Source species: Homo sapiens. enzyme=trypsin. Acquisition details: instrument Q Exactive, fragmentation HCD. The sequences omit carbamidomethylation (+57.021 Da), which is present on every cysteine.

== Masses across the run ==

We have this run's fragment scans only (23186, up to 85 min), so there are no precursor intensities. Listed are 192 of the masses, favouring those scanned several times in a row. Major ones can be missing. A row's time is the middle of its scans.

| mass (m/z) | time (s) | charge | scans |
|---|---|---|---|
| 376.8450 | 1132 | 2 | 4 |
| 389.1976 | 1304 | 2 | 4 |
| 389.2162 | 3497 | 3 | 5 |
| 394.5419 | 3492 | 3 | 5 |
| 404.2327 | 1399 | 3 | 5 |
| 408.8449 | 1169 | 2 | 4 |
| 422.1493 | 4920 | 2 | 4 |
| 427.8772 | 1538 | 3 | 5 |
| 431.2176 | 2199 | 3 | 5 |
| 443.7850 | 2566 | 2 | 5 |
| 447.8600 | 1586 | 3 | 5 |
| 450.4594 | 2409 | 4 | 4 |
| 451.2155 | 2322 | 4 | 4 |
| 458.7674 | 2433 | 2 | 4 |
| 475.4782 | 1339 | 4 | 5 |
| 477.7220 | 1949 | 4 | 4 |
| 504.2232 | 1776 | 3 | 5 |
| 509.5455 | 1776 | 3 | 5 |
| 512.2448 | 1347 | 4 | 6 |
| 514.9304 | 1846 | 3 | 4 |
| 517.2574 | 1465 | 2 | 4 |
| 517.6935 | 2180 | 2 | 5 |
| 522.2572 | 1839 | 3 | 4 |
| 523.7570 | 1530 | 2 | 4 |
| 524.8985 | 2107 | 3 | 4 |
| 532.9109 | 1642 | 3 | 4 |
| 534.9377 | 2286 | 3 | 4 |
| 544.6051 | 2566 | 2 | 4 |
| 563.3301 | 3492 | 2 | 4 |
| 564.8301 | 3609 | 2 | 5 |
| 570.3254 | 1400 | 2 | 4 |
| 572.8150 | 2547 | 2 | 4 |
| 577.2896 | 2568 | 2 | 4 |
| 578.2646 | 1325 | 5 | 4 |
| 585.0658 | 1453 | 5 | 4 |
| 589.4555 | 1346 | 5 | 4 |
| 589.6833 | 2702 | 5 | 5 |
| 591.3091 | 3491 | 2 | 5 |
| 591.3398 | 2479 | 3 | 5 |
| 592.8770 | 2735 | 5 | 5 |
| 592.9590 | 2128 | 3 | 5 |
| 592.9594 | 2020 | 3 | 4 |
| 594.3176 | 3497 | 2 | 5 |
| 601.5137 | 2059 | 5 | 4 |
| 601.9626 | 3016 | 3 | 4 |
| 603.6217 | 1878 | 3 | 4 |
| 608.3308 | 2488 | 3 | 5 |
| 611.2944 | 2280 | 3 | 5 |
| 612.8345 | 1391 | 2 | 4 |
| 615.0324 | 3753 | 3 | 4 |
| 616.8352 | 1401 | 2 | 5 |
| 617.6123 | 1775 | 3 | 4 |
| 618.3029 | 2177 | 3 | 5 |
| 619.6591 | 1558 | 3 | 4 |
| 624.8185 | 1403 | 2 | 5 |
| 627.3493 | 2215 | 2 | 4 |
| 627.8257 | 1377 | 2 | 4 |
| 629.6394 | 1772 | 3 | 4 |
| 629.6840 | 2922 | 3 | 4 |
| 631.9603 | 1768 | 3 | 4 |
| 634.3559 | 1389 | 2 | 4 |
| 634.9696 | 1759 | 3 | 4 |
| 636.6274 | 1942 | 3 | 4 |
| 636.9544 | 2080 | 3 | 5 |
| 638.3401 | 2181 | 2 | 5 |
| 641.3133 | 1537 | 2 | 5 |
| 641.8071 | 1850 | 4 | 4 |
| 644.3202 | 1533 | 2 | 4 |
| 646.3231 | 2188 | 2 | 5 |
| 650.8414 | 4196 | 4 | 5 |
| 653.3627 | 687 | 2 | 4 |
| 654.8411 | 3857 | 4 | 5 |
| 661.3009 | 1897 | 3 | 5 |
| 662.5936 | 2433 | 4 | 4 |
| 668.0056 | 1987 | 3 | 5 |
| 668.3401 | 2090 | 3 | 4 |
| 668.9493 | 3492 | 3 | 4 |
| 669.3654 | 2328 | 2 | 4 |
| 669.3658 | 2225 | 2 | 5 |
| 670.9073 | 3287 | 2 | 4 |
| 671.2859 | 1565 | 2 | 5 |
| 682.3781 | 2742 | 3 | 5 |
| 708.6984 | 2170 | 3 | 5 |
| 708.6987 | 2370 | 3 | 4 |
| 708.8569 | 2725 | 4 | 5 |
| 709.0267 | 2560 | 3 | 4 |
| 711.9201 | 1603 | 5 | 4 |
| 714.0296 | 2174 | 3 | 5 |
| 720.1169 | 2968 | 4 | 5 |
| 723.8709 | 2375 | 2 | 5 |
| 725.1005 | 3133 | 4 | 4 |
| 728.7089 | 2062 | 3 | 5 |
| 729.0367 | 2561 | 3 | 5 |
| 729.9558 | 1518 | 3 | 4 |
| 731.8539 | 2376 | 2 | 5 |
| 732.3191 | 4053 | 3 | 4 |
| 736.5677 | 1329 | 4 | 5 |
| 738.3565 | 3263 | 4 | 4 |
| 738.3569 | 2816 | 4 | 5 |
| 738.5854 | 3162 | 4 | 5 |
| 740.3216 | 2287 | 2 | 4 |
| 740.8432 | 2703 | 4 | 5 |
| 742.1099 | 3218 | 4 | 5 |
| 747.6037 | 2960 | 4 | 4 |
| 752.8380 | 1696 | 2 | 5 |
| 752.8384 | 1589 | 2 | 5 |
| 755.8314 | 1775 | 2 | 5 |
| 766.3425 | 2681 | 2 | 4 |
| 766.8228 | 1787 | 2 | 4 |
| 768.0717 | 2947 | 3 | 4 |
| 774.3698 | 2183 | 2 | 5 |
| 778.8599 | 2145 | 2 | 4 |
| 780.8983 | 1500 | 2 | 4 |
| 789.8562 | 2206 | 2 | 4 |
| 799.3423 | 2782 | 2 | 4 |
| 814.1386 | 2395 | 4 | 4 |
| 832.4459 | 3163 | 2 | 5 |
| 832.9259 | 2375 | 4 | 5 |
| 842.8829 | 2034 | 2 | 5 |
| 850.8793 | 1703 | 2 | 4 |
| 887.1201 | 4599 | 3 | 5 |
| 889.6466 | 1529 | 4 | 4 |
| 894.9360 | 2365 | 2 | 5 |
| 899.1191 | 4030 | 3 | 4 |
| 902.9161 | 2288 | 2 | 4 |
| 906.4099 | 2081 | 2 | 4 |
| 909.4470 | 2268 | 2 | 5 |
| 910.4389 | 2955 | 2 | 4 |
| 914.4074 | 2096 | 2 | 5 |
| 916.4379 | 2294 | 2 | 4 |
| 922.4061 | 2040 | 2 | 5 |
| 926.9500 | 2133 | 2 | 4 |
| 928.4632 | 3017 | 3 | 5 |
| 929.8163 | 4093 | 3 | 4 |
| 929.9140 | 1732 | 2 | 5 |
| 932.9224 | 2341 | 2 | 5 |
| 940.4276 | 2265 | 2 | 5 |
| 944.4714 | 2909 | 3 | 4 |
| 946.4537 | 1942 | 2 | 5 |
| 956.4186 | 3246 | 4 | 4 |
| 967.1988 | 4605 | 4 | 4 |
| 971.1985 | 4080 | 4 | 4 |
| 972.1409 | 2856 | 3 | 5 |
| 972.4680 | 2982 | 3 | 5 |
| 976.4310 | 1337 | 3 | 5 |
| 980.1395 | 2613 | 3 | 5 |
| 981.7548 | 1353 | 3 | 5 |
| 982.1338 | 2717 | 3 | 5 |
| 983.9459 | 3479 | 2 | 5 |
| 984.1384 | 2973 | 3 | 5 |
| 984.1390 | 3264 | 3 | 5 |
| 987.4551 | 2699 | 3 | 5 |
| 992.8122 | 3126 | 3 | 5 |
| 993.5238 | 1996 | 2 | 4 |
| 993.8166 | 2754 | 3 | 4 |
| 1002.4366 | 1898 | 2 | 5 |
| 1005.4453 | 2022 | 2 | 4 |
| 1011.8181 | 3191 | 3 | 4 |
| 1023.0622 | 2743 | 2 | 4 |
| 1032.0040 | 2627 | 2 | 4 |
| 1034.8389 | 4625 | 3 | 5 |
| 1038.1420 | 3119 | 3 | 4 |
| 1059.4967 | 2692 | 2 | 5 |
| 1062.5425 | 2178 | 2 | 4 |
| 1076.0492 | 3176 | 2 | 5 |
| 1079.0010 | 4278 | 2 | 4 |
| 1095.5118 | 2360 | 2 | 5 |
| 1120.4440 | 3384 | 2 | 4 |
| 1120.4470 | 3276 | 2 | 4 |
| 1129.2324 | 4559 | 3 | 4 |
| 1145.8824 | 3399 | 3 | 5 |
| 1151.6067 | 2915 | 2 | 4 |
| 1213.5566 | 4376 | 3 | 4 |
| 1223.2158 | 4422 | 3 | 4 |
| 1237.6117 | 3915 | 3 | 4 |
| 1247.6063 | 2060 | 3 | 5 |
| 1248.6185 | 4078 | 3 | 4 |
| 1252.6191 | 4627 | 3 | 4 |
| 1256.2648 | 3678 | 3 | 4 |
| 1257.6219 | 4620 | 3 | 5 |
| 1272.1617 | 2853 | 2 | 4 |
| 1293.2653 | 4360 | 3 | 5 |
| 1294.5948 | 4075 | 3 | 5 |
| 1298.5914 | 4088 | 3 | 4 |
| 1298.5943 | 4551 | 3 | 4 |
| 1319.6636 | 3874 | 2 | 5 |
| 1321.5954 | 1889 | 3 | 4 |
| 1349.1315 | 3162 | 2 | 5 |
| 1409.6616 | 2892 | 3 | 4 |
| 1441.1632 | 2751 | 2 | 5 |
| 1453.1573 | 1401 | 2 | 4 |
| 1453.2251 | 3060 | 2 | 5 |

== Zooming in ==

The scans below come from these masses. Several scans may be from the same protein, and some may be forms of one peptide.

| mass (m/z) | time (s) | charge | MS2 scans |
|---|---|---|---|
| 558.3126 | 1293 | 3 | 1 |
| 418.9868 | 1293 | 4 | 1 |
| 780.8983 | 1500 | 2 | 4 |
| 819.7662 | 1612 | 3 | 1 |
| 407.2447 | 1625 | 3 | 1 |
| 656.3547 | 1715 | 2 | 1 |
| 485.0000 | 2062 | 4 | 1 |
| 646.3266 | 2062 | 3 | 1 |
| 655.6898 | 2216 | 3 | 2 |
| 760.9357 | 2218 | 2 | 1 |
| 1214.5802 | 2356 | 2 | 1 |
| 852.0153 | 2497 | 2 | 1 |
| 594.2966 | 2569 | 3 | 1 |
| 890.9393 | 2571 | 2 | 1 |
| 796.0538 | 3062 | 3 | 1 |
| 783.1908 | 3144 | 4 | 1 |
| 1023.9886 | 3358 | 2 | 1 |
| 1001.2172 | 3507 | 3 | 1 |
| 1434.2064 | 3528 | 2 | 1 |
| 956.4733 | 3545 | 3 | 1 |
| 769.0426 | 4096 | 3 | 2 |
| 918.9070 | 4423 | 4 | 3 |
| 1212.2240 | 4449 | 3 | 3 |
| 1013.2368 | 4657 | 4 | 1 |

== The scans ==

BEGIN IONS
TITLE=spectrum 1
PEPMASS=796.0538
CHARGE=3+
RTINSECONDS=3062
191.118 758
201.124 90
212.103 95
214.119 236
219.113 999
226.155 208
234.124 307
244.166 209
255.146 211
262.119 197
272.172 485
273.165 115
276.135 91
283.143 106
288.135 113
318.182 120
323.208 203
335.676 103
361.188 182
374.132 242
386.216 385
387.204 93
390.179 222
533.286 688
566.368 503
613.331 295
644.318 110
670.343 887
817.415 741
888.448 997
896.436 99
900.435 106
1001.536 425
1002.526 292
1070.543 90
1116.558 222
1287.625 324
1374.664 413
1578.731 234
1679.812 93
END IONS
Proposed peptide: FAVNFQTGFSGNDIAFHFNPR, 99%
Protein: Galectin-9 (LGALS9, O00182)
Labelled peaks: 191.118 a2, 212.103 int NP, 214.119 int VN, 219.113 b2, 234.124 int NF-CO, 255.146 y2-NH3, 262.119 int NF, 272.172 y2, 276.135 int FQ, 318.182 b3, 335.676 y5^2, 361.188 int VNF, 374.132 int SGND, 386.216 y3, 390.179 int NFQ, 533.286 y4, 644.318 y11^2, 670.343 y5, 817.415 y6, 888.448 y7, 1001.536 y8, 1116.558 y9, 1287.625 y11, 1374.664 y12, 1578.731 y14, 1679.812 y15

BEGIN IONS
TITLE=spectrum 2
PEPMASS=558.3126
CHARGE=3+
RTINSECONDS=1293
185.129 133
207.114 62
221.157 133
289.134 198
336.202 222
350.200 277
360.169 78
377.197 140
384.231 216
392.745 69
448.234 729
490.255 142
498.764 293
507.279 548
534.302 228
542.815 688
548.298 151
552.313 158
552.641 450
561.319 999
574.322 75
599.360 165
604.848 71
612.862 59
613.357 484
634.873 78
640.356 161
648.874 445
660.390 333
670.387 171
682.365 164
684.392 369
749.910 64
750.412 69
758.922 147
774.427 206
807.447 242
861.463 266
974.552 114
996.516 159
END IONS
Proposed peptide: RKREELSNVLAAMR, 99%
Protein: Large ribosomal subunit protein eL36 (RPL36, Q9Y3U8)
Labelled peaks: 185.129 int LA, 221.157 b3^2, 289.134 y2-NH3, 350.200 b5^2, 360.169 y3-NH3, 377.197 y3, 448.234 y4, 498.764 b8-NH3^2, 507.279 b8^2, 548.298 b9-NH3^2, 552.313 p-H2O^3, 552.641 p-NH3^3, 561.319 y5, 604.848 b10-NH3^2, 613.357 b10^2, 640.356 b11-NH3^2, 648.874 b11^2, 660.390 y6, 682.365 b5-NH3, 684.392 b12^2, 749.910 b13^2, 750.412 y13-NH3^2, 758.922 y13^2, 774.427 y7, 861.463 y8, 974.552 y9, 996.516 b8-NH3

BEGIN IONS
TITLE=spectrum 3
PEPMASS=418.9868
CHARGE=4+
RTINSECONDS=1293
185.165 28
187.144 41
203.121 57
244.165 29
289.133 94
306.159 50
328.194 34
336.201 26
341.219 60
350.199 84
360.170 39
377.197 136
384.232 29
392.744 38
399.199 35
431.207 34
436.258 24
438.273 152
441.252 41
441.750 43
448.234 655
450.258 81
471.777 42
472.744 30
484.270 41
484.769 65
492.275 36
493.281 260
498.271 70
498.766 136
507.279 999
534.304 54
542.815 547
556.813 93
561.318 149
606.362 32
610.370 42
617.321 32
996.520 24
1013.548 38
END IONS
The same neutral mass as scan 2, in a different charge state and at about the same time. Shared peaks include scan 2's b5^2, b8^2, y3, y4 and y5.
Proposed peptide: RKREELSNVLAAMR, 99%
Protein: Large ribosomal subunit protein eL36 (RPL36, Q9Y3U8)
Labelled peaks: 289.133 y2-NH3, 306.159 y2, 350.199 b5^2, 360.170 y3-NH3, 377.197 y3, 431.207 y4-NH3, 441.252 b7-H2O^2, 441.750 b7-H2O^2+i, 448.234 y4, 450.258 b7^2, 498.271 b8-H2O^2, 498.766 b8-NH3^2, 507.279 b8^2, 556.813 b9^2, 561.318 y5, 996.520 b8-NH3, 1013.548 b8

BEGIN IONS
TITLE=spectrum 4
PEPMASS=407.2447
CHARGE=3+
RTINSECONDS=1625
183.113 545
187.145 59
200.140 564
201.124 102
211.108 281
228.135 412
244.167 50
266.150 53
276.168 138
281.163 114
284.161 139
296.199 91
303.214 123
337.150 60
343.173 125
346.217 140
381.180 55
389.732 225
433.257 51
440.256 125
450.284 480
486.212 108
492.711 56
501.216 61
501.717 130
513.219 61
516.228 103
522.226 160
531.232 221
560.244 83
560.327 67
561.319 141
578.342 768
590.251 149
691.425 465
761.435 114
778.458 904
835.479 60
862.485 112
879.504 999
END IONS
Proposed peptide: LNITSLQFKR, 99%
Protein: DNA-directed RNA polymerase I subunit RPA43 (POLR1F, Q3B726)
Labelled peaks: 183.113 int SL-H2O, 200.140 a2, 201.124 int SL, 211.108 b2-NH3, 228.135 b2, 281.163 y4-NH3^2, 303.214 y2, 346.217 y5^2, 389.732 y6^2, 433.257 y3-NH3, 440.256 y7^2, 450.284 y3, 560.327 y4-H2O, 561.319 y4-NH3, 578.342 y4, 691.425 y5, 761.435 y6-NH3, 778.458 y6, 862.485 y7-NH3, 879.504 y7

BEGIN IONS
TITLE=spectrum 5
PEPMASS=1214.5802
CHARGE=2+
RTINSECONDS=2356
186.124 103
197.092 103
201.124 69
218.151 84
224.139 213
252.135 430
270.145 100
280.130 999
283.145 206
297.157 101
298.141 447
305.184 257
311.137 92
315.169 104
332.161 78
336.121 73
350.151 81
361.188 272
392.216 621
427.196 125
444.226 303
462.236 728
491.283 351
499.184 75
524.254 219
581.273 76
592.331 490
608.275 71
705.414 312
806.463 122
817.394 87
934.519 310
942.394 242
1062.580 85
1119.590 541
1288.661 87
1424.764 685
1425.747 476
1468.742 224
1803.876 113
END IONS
Proposed peptide: VDYGTNYDYWGQGTTLTVSSAK selected as M+2, 80%; or VDYGTN[Deamidated]YDYWGQGTTLTVSSAK selected as M+1, 5%
Labelled peaks for the leading candidate: 197.092 b2-H2O, 201.124 y2-NH3, 218.151 y2, 305.184 y3, 336.121 int DYG, 392.216 y4, 491.283 y5, 592.331 y6, 705.414 y7, 806.463 y8

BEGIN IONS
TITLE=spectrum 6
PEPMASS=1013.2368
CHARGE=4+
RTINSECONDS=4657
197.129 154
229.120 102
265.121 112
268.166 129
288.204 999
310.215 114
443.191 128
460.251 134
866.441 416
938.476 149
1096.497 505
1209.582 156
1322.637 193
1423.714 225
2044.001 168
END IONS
Proposed peptide: APVMDTWFYITYEKDPVLYMYTLLDDYKDGDLR, 90%
Protein: Spindlin-4 (SPIN4, Q56A73)
Labelled peaks: 197.129 int PV, 229.120 int LD, 265.121 int TY, 268.166 b3, 288.204 y2, 310.215 int PVL, 460.251 y4, 866.441 y7, 1096.497 y9, 1209.582 y10, 1423.714 y12

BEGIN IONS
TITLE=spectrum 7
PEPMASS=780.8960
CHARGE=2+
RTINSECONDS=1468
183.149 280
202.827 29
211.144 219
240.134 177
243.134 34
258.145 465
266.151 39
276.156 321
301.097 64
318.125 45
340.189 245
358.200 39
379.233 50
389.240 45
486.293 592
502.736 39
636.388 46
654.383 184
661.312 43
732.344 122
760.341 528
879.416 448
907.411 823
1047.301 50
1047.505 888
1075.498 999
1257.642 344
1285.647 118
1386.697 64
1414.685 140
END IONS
Proposed peptide: CRVN[Deamidated]SAAFPAPIEK, 90%
Labelled peaks: 183.149 int PI-CO, 211.144 int PI, 243.134 int IE, 258.145 y2-H2O, 266.151 int PAP, 276.156 y2, 340.189 int PIE, 379.233 int PAPI, 389.240 y3, 486.293 y4, 502.736 b9^2, 654.383 y6, 732.344 a7, 760.341 b7, 879.416 a8, 907.411 b8, 1047.505 a10, 1075.498 b10, 1257.642 a12, 1285.647 b12, 1414.685 b13

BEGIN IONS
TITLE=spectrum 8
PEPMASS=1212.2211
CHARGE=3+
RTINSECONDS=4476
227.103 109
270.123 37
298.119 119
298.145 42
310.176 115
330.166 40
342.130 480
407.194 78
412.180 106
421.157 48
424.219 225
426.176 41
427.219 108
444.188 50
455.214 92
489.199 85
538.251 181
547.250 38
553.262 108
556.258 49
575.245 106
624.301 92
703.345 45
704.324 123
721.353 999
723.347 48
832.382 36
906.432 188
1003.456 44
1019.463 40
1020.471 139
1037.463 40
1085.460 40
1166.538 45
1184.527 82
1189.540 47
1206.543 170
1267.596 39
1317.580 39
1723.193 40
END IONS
Proposed peptide: VSLTCM[Oxidation]ITDFFPEDITVEWQWNGQPAENYK, 90%
Labelled peaks: 227.103 int PE, 310.176 y2, 330.166 int ITD, 342.130 int PED, 407.194 y3-NH3, 412.180 int PAEN, 421.157 int CM[Oxidation]I, 424.219 y3, 426.176 int EWQ-H2O, 444.188 int EWQ, 455.214 int PEDI, 489.199 int FPED, 553.262 y4, 556.258 int PEDIT, 575.245 int PAENY, 624.301 y5, 703.345 y6-H2O, 704.324 y6-NH3, 721.353 y6, 832.382 y7-NH3, 906.432 y8, 1003.456 y9-NH3, 1019.463 b9-H2O, 1020.471 y9, 1037.463 b9, 1184.527 b10, 1189.540 y10-NH3, 1206.543 y10, 1267.596 b11-CH4SO, 1317.580 y11-NH3

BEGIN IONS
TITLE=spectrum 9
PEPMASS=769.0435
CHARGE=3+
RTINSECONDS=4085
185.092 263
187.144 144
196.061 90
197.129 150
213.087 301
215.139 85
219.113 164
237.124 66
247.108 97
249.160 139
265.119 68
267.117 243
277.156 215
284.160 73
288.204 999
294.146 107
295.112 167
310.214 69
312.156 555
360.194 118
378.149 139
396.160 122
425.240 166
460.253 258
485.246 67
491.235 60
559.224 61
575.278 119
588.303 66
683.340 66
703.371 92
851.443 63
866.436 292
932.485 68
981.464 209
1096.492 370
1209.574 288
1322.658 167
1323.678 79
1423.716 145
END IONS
Against scan 6, the neutral mass is about 1744.81 Da lighter. Recurring here: scan 6's y2, y4, y7, y9, y10 and y12.
Proposed peptide: DPVLYMYTLLDDYKDGDLR, 99%
Protein: Spindlin-4 (SPIN4, Q56A73)
Labelled peaks: 185.092 a2, 187.144 int TL-CO, 197.129 int PV, 213.087 b2, 215.139 int TL, 237.124 int YT-CO, 247.108 int YT-H2O, 249.160 int LY-CO, 265.119 int YT, 267.117 int YM-CO, 277.156 int LY, 284.160 a3, 288.204 y2, 294.146 b3-H2O, 295.112 int YM, 310.214 int PVL, 312.156 b3, 378.149 int MYT-H2O, 396.160 int MYT, 425.240 b4, 460.253 y4, 491.235 y8^2, 559.224 int YMYT, 575.278 y5, 588.303 b5, 703.371 y6, 866.436 y7, 981.464 y8, 1096.492 y9, 1209.574 y10, 1322.658 y11, 1423.716 y12

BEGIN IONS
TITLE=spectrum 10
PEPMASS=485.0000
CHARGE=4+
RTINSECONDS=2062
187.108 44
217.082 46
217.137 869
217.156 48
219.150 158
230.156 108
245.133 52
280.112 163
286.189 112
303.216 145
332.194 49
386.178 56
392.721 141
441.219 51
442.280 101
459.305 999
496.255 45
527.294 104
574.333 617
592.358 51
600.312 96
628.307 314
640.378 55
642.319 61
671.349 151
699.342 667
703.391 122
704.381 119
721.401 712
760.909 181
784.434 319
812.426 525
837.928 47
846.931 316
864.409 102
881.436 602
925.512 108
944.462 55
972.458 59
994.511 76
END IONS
Proposed peptide: MLGN[Deamidated]GRLEALCFDGVKR, 90%
Protein: Eukaryotic translation initiation factor 1A, Y-chromosomal (EIF1AY, O14602)
Labelled peaks: 217.137 a2, 230.156 y4^2, 245.133 b2, 286.189 y2-NH3, 303.216 y2, 386.178 int GN[Deamidated]GR, 441.219 y7^2, 442.280 y4-NH3, 459.305 y4, 574.333 y5, 703.391 y6-H2O, 704.381 y6-NH3, 721.401 y6, 760.909 y13^2, 837.928 y15-H2O^2, 846.931 y15^2, 864.409 y7-NH3, 881.436 y7, 994.511 y8

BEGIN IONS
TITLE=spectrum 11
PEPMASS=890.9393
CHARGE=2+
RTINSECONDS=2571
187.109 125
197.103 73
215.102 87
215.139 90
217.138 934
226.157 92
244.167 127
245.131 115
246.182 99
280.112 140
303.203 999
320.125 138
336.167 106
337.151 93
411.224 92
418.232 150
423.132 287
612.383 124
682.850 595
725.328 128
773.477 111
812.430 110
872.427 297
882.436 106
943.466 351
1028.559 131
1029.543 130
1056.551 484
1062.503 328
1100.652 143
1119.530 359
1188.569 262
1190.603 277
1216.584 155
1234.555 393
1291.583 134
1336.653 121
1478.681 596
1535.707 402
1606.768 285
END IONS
Against scan 10, this peptide measures about 156.11 Da lighter. Recurring here: scan 10's b2. Moved by the same mass, divided by the ion's charge: scan 10's y4 to 303.203 (y3 here), y5 to 418.232 (y4 here), y7 to 725.328 (y6 here), y13^2 to 682.850 (y12^2 here).
Proposed peptide: MLGN[Deamidated]GRLEALCFDGVK, 95%
Protein: Eukaryotic translation initiation factor 1A, Y-chromosomal (EIF1AY, O14602)
Labelled peaks: 217.138 a2, 245.131 b2, 246.182 y2, 303.203 y3, 320.125 int FDG, 418.232 y4, 423.132 int CFD, 682.850 y12^2, 725.328 y6, 872.427 b8, 882.436 p-NH3^2, 943.466 b9, 1028.559 a10, 1056.551 b10, 1216.584 b11, 1478.681 b13, 1535.707 b14

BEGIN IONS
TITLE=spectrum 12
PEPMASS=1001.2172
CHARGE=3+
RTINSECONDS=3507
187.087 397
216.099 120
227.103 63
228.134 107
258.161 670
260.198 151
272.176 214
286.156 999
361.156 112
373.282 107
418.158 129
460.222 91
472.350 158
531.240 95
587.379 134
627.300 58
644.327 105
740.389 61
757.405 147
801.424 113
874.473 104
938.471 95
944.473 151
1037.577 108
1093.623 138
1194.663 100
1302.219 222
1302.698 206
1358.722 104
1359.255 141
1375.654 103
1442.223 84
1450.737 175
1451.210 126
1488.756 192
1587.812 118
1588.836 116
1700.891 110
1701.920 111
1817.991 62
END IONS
Proposed peptide: VWINTSDIILVGLRDYQDNKADVILK, 90%
Protein: Eukaryotic translation initiation factor 1A, Y-chromosomal (EIF1AY, O14602) (or a close relative)
Labelled peaks: 216.099 int NT, 228.134 int IN, 258.161 a2, 260.198 y2, 286.156 b2, 373.282 y3, 418.158 int NTSD, 472.350 y4, 587.379 y5, 874.473 y15^2, 1093.623 y19^2, 1194.663 y21^2, 1302.219 y23^2

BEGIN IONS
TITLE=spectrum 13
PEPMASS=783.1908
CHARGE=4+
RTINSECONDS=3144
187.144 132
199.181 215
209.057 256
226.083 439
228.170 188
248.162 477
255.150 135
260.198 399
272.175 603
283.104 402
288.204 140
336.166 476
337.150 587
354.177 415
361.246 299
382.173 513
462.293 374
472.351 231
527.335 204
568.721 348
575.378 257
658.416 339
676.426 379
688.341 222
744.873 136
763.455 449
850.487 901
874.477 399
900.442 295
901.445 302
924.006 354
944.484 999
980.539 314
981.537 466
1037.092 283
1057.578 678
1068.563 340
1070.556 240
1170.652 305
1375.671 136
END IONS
Compared with scan 12, the neutral mass is about 128.10 Da heavier. Shared peaks include scan 12's y2, y4 and y15^2.
Proposed peptide: KVWINTSDIILVGLRDYQDNKADVILK, 90%
Protein: Eukaryotic translation initiation factor 1A, Y-chromosomal (EIF1AY, O14602) (or a close relative)
Labelled peaks: 187.144 y3^2, 228.170 b2, 260.198 y2, 472.351 y4, 527.335 b4, 658.416 y6, 874.477 y15^2, 924.006 y16^2, 944.484 b8, 980.539 y17^2, 1037.092 y18^2, 1057.578 b9, 1170.652 b10

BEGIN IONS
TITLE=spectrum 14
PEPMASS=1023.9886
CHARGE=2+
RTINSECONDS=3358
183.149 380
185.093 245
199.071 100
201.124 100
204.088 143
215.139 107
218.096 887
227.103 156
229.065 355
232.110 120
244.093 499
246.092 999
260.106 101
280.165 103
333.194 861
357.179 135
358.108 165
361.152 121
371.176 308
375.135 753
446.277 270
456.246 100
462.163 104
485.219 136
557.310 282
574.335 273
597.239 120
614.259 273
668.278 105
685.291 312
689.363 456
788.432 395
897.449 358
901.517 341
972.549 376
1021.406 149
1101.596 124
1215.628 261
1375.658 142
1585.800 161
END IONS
Proposed peptide: NMESPLCNEALVDQLWK, 99%
Protein: Transcription initiation factor TFIID subunit 2 (TAF2, Q6P1X5)
Labelled peaks: 185.093 int SP, 218.096 a2, 229.065 b2-NH3, 244.093 int NE, 246.092 b2, 333.194 y2, 357.179 int DQL, 358.108 b3-NH3, 371.176 int PLC, 375.135 b3, 446.277 y3, 456.246 int LVDQ, 462.163 b4, 485.219 int PLCN, 557.310 y4-NH3, 574.335 y4, 614.259 int PLCNE, 689.363 y5, 788.432 y6, 901.517 y7, 972.549 y8, 1101.596 y9, 1215.628 y10, 1375.658 y11, 1585.800 y13

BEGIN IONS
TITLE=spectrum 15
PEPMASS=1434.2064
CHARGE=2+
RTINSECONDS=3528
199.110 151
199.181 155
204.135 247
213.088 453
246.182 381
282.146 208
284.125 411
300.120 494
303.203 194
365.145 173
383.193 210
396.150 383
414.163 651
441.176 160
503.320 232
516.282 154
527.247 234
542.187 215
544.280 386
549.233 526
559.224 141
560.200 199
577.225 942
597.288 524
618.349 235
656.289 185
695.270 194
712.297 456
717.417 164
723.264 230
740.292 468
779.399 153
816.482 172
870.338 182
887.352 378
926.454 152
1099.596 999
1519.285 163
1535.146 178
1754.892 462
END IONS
Proposed peptide: IIPDSNYYFPTAEQEPGEVVDSLVGK, 90%
Protein: Spindlin-4 (SPIN4, Q56A73)
Labelled peaks: 199.181 a2, 204.135 y2, 284.125 int EPG, 300.120 int PDS, 303.203 y3, 365.145 int SNY, 383.193 int PGEV, 414.163 int PDSN, 441.176 int NYY, 503.320 y5, 527.247 int PTAEQ, 577.225 int PDSNY, 597.288 int PGEVVD, 618.349 y6, 656.289 int PTAEQE, 717.417 y7, 740.292 int PDSNYY, 816.482 y8, 1099.596 y11, 1754.892 y17

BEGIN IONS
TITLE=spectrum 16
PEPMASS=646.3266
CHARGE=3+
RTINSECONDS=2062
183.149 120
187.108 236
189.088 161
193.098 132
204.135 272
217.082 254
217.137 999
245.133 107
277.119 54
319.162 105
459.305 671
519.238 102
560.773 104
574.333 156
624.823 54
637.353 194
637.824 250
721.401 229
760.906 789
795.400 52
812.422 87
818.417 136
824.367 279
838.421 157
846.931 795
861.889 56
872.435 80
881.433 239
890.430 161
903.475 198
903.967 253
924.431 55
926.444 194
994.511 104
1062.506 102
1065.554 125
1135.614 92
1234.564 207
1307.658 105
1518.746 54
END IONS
The same neutral mass as scan 10, at another charge and at about the same time. Recurring here: scan 10's b2, y4, y5, y6, y7, y8, y13^2 and y15^2.
Proposed peptide: MLGN[Deamidated]GRLEALCFDGVKR, 99%
Protein: Eukaryotic translation initiation factor 1A, Y-chromosomal (EIF1AY, O14602)
Labelled peaks: 217.137 a2, 245.133 b2, 459.305 y4, 574.333 y5, 721.401 y6, 760.906 y13^2, 818.417 y14^2, 838.421 y15-NH3^2, 846.931 y15^2, 872.435 b8, 881.433 y7, 903.475 y16^2, 926.444 b9-NH3, 994.511 y8, 1065.554 y9

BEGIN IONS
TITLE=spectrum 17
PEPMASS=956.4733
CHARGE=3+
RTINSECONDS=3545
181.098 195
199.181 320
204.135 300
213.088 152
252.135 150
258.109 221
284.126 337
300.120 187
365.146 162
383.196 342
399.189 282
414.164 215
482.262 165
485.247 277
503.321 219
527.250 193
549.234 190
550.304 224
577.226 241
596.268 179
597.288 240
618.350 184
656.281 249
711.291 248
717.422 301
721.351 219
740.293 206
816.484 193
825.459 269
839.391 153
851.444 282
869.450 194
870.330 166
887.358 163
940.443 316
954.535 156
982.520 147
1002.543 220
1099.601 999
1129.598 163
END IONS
The same neutral mass as scan 15, in a different charge state and at about the same time. Recurring here: that scan's y2, y5, y6, y7, y8 and y11.
Proposed peptide: IIPDSNYYFPTAEQEPGEVVDSLVGK, 90%
Protein: Spindlin-4 (SPIN4, Q56A73)
Labelled peaks: 199.181 a2, 204.135 y2, 284.126 int EPG, 300.120 int PDS, 365.146 int SNY, 383.196 int PGEV, 399.189 int PTAE, 414.164 int PDSN, 482.262 int PGEVV, 503.321 y5, 527.250 int PTAEQ, 550.304 y11^2, 577.226 int PDSNY, 597.288 int PGEVVD, 618.350 y6, 717.422 y7, 740.293 int PDSNYY, 816.484 y8, 1002.543 y10, 1099.601 y11

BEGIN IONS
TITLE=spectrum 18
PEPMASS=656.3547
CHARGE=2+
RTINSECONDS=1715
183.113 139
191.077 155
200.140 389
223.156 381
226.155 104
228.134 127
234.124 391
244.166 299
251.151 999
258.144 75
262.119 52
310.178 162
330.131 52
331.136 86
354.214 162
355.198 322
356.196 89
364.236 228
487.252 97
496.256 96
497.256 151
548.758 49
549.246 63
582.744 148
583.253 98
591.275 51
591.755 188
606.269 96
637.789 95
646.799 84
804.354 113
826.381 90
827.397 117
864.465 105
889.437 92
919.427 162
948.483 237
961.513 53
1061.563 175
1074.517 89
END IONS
Proposed peptide: IHINFSLDQPK, 90%
Protein: Transcription initiation factor TFIID subunit 2 (TAF2, Q6P1X5)
Labelled peaks: 200.140 int IN-CO, 223.156 a2, 226.155 y2-H2O, 228.134 int IN, 234.124 int NF-CO, 244.166 y2, 251.151 b2, 262.119 int NF, 354.214 y3-H2O, 355.198 y3-NH3, 364.236 b3, 487.252 y4, 948.483 y8, 1061.563 y9

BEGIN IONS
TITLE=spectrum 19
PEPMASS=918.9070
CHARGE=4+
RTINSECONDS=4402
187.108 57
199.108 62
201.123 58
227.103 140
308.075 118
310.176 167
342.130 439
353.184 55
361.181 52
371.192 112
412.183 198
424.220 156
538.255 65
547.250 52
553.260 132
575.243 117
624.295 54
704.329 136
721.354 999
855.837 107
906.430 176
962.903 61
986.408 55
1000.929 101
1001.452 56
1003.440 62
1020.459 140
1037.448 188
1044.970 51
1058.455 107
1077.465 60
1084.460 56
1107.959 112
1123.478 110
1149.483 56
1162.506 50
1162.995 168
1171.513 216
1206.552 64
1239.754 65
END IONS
Proposed peptide: VSLTCM[Oxidation]ITDFFPEDITVEWQWNGQPAENYK + a calcium ion in place of two protons (+37.947 Da) (site open), 40%; or something else, 60%
Labelled peaks: 187.108 b2, 199.108 int PE-CO, 201.123 int SL, 227.103 int PE, 308.075 int CM[Oxidation], 310.176 y2, 342.130 int PED, 361.181 y6^2, 412.183 int PAEN, 424.220 y3, 553.260 y4, 575.243 int PAENY, 624.295 y5, 704.329 y6-NH3, 721.354 y6, 906.430 y8, 1000.929 y16^2, 1003.440 y9-NH3, 1020.459 y9, 1037.448 b9, 1058.455 y17^2, 1162.506 y19-H2O^2, 1162.995 y19-NH3^2, 1171.513 y19^2, 1206.552 y10

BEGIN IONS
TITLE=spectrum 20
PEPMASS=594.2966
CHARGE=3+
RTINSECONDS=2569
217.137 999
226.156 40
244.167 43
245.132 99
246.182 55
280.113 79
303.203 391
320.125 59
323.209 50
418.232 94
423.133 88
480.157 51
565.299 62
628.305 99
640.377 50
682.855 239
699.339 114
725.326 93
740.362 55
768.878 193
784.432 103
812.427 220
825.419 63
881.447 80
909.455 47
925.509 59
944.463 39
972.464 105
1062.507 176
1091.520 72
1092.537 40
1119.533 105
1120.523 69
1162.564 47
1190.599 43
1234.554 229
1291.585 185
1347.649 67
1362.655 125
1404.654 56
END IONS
Same neutral mass as scan 11, in a different charge state and at about the same time. The peaks in common include scan 11's b2, y2, y3, y4, y6 and y12^2.
Proposed peptide: MLGN[Deamidated]GRLEALCFDGVK, 99%
Protein: Eukaryotic translation initiation factor 1A, Y-chromosomal (EIF1AY, O14602)
Labelled peaks: 217.137 a2, 245.132 b2, 246.182 y2, 303.203 y3, 320.125 int FDG, 418.232 y4, 423.133 int CFD, 480.157 int CFDG, 565.299 y5, 682.855 y12^2, 725.326 y6, 740.362 y13^2, 768.878 y14^2, 825.419 y15^2, 909.455 y8

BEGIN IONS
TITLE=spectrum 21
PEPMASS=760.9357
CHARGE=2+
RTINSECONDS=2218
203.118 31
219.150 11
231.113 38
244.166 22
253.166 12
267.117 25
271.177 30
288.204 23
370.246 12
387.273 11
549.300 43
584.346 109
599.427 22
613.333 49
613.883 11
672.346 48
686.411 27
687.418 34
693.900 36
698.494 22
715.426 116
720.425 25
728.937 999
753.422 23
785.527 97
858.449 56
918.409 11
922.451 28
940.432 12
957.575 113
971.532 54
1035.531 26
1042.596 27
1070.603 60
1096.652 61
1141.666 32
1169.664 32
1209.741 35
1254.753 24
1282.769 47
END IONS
Proposed peptide: M[Oxidation]FLRGDSVIVVLR, 99%
Protein: Small nuclear ribonucleoprotein Sm D2 (SNRPD2, P62316)
Labelled peaks: 231.113 b2-CH4SO, 267.117 a2, 271.177 y2-NH3, 288.204 y2, 370.246 y3-NH3, 387.273 y3, 599.427 y5, 613.883 y11^2, 672.346 b6-CH4SO, 687.418 y12^2, 698.494 y6, 728.937 p-CH4SO^2, 785.527 y7, 858.449 b8-CH4SO, 922.451 b8, 957.575 y9, 971.532 b9-CH4SO, 1035.531 b9, 1070.603 b10-CH4SO, 1096.652 y10-NH3, 1169.664 b11-CH4SO, 1209.741 y11-NH3

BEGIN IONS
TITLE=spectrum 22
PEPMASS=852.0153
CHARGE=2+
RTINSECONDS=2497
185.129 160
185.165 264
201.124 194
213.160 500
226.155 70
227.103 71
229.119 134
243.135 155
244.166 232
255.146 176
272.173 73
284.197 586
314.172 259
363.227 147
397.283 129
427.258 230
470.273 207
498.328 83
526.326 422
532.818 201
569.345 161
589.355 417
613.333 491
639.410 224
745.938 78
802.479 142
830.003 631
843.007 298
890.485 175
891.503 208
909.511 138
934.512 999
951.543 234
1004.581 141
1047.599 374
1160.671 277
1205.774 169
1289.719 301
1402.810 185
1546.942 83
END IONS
Proposed peptide: VLALEILPERVPTPR, 99%
Protein: Spindlin-4 (SPIN4, Q56A73)
Labelled peaks: 185.129 int LA, 185.165 a2, 213.160 b2, 227.103 int PE, 243.135 int LE, 255.146 y2-NH3, 272.173 y2, 284.197 b3, 314.172 int ALE, 397.283 b4, 427.258 int LALE, 470.273 y4, 498.328 a5, 526.326 b5, 532.818 y9^2, 569.345 y5, 589.355 y10^2, 639.410 b6, 745.938 y13^2, 802.479 y14^2, 843.007 p-H2O^2, 934.512 y8-NH3, 951.543 y8, 1047.599 y9-NH3, 1160.671 y10-NH3, 1289.719 y11-NH3, 1402.810 y12-NH3

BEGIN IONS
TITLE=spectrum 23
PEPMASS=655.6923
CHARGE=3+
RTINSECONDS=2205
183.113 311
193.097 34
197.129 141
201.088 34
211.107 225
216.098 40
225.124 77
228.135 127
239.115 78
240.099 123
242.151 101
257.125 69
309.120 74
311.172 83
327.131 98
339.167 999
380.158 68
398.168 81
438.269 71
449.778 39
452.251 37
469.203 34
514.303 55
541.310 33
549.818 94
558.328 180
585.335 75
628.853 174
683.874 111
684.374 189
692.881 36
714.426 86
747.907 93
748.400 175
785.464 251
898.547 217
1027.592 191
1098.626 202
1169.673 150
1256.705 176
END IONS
Proposed peptide: ELTHLCLAKNPIGNTGVK, 60%; or something else, 40%
Protein: NACHT, LRR and PYD domains-containing protein 2 (NLRP2, Q9NX02), if the peptide is right
Labelled peaks: 225.124 b2-H2O, 514.303 y10^2, 541.310 y11-NH3^2, 549.818 y11^2, 785.464 y8, 1027.592 y10, 1098.626 y11

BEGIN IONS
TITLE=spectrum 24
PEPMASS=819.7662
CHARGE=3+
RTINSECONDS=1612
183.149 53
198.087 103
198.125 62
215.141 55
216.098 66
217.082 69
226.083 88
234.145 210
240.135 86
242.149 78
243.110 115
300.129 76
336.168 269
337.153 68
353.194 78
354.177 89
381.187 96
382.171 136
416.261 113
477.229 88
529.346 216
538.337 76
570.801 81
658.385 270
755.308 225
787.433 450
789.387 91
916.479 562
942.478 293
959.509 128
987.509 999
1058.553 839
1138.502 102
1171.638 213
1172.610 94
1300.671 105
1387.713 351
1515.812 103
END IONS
Proposed peptide: KVNTLQEEKSELAAEEEIQLR, 99%
Protein: Zinc finger and BTB domain-containing protein 24 (ZBTB24, O43167)
Labelled peaks: 198.087 int NT-H2O, 215.141 int TL, 216.098 int NT, 217.082 int SE, 242.149 int LQ, 416.261 y3, 529.346 y4, 538.337 b5-H2O, 570.801 b10-NH3^2, 658.385 y5, 787.433 y6, 916.479 y7, 942.478 b8, 987.509 y8, 1058.553 y9, 1171.638 y10, 1300.671 y11, 1387.713 y12, 1515.812 y13

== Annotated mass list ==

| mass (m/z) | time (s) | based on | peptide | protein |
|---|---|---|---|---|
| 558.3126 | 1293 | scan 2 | RKREELSNVLAAMR | RPL36 |
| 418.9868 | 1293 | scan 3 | RKREELSNVLAAMR | RPL36 |
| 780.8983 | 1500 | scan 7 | CRVN[Deamidated]SAAFPAPIEK | - |
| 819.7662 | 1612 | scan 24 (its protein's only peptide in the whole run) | KVNTLQEEKSELAAEEEIQLR | ZBTB24 (rests on one peptide) |
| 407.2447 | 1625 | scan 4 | LNITSLQFKR | POLR1F |
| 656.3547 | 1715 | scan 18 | IHINFSLDQPK | TAF2 |
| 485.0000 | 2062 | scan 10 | MLGN[Deamidated]GRLEALCFDGVKR | EIF1AY |
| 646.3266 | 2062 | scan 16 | MLGN[Deamidated]GRLEALCFDGVKR | EIF1AY |
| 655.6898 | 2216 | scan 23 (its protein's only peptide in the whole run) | ELTHLCLAKNPIGNTGVK (uncertain) | NLRP2, if the peptide is right (rests on one peptide) |
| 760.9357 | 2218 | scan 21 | M[Oxidation]FLRGDSVIVVLR | SNRPD2 |
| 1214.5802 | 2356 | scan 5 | VDYGTNYDYWGQGTTLTVSSAK selected as M+2 (uncertain) | - |
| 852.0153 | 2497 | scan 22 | VLALEILPERVPTPR | SPIN4 |
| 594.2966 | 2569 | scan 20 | MLGN[Deamidated]GRLEALCFDGVK | EIF1AY |
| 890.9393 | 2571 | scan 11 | MLGN[Deamidated]GRLEALCFDGVK | EIF1AY |
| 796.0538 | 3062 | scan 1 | FAVNFQTGFSGNDIAFHFNPR | LGALS9 |
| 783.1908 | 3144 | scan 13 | KVWINTSDIILVGLRDYQDNKADVILK | EIF1AY (or a close relative) |
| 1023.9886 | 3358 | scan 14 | NMESPLCNEALVDQLWK | TAF2 |
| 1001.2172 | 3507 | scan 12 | VWINTSDIILVGLRDYQDNKADVILK | EIF1AY (or a close relative) |
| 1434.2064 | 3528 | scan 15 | IIPDSNYYFPTAEQEPGEVVDSLVGK | SPIN4 |
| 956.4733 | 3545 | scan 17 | IIPDSNYYFPTAEQEPGEVVDSLVGK | SPIN4 |
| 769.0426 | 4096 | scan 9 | DPVLYMYTLLDDYKDGDLR | SPIN4 |
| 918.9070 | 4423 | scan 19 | VSLTCM[Oxidation]ITDFFPEDITVEWQWNGQPAENYK with a calcium ion in place of two protons (+37.947 Da) (unlocalised) (only a guess) | - |
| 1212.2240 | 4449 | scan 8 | VSLTCM[Oxidation]ITDFFPEDITVEWQWNGQPAENYK | - |
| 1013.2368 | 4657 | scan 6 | APVMDTWFYITYEKDPVLYMYTLLDDYKDGDLR | SPIN4 |

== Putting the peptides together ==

- Scans 6, 9, 15, 17 and 22: 4 peptides of Spindlin-4 (SPIN4, Q56A73). These scans cover residues 95-109 and 145-203 of its 249 residues.
- Scans 10, 11, 12, 13, 16 and 20: 4 peptides of Eukaryotic translation initiation factor 1A, Y-chromosomal (EIF1AY, O14602). These scans cover residues 41-57 and 68-94 of its 144 residues. 2 of the peptides could also come from a close relative.
- Scans 14 and 18: 2 peptides of Transcription initiation factor TFIID subunit 2 (TAF2, Q6P1X5). These scans cover residues 146-156 and 939-955 of its 1199 residues.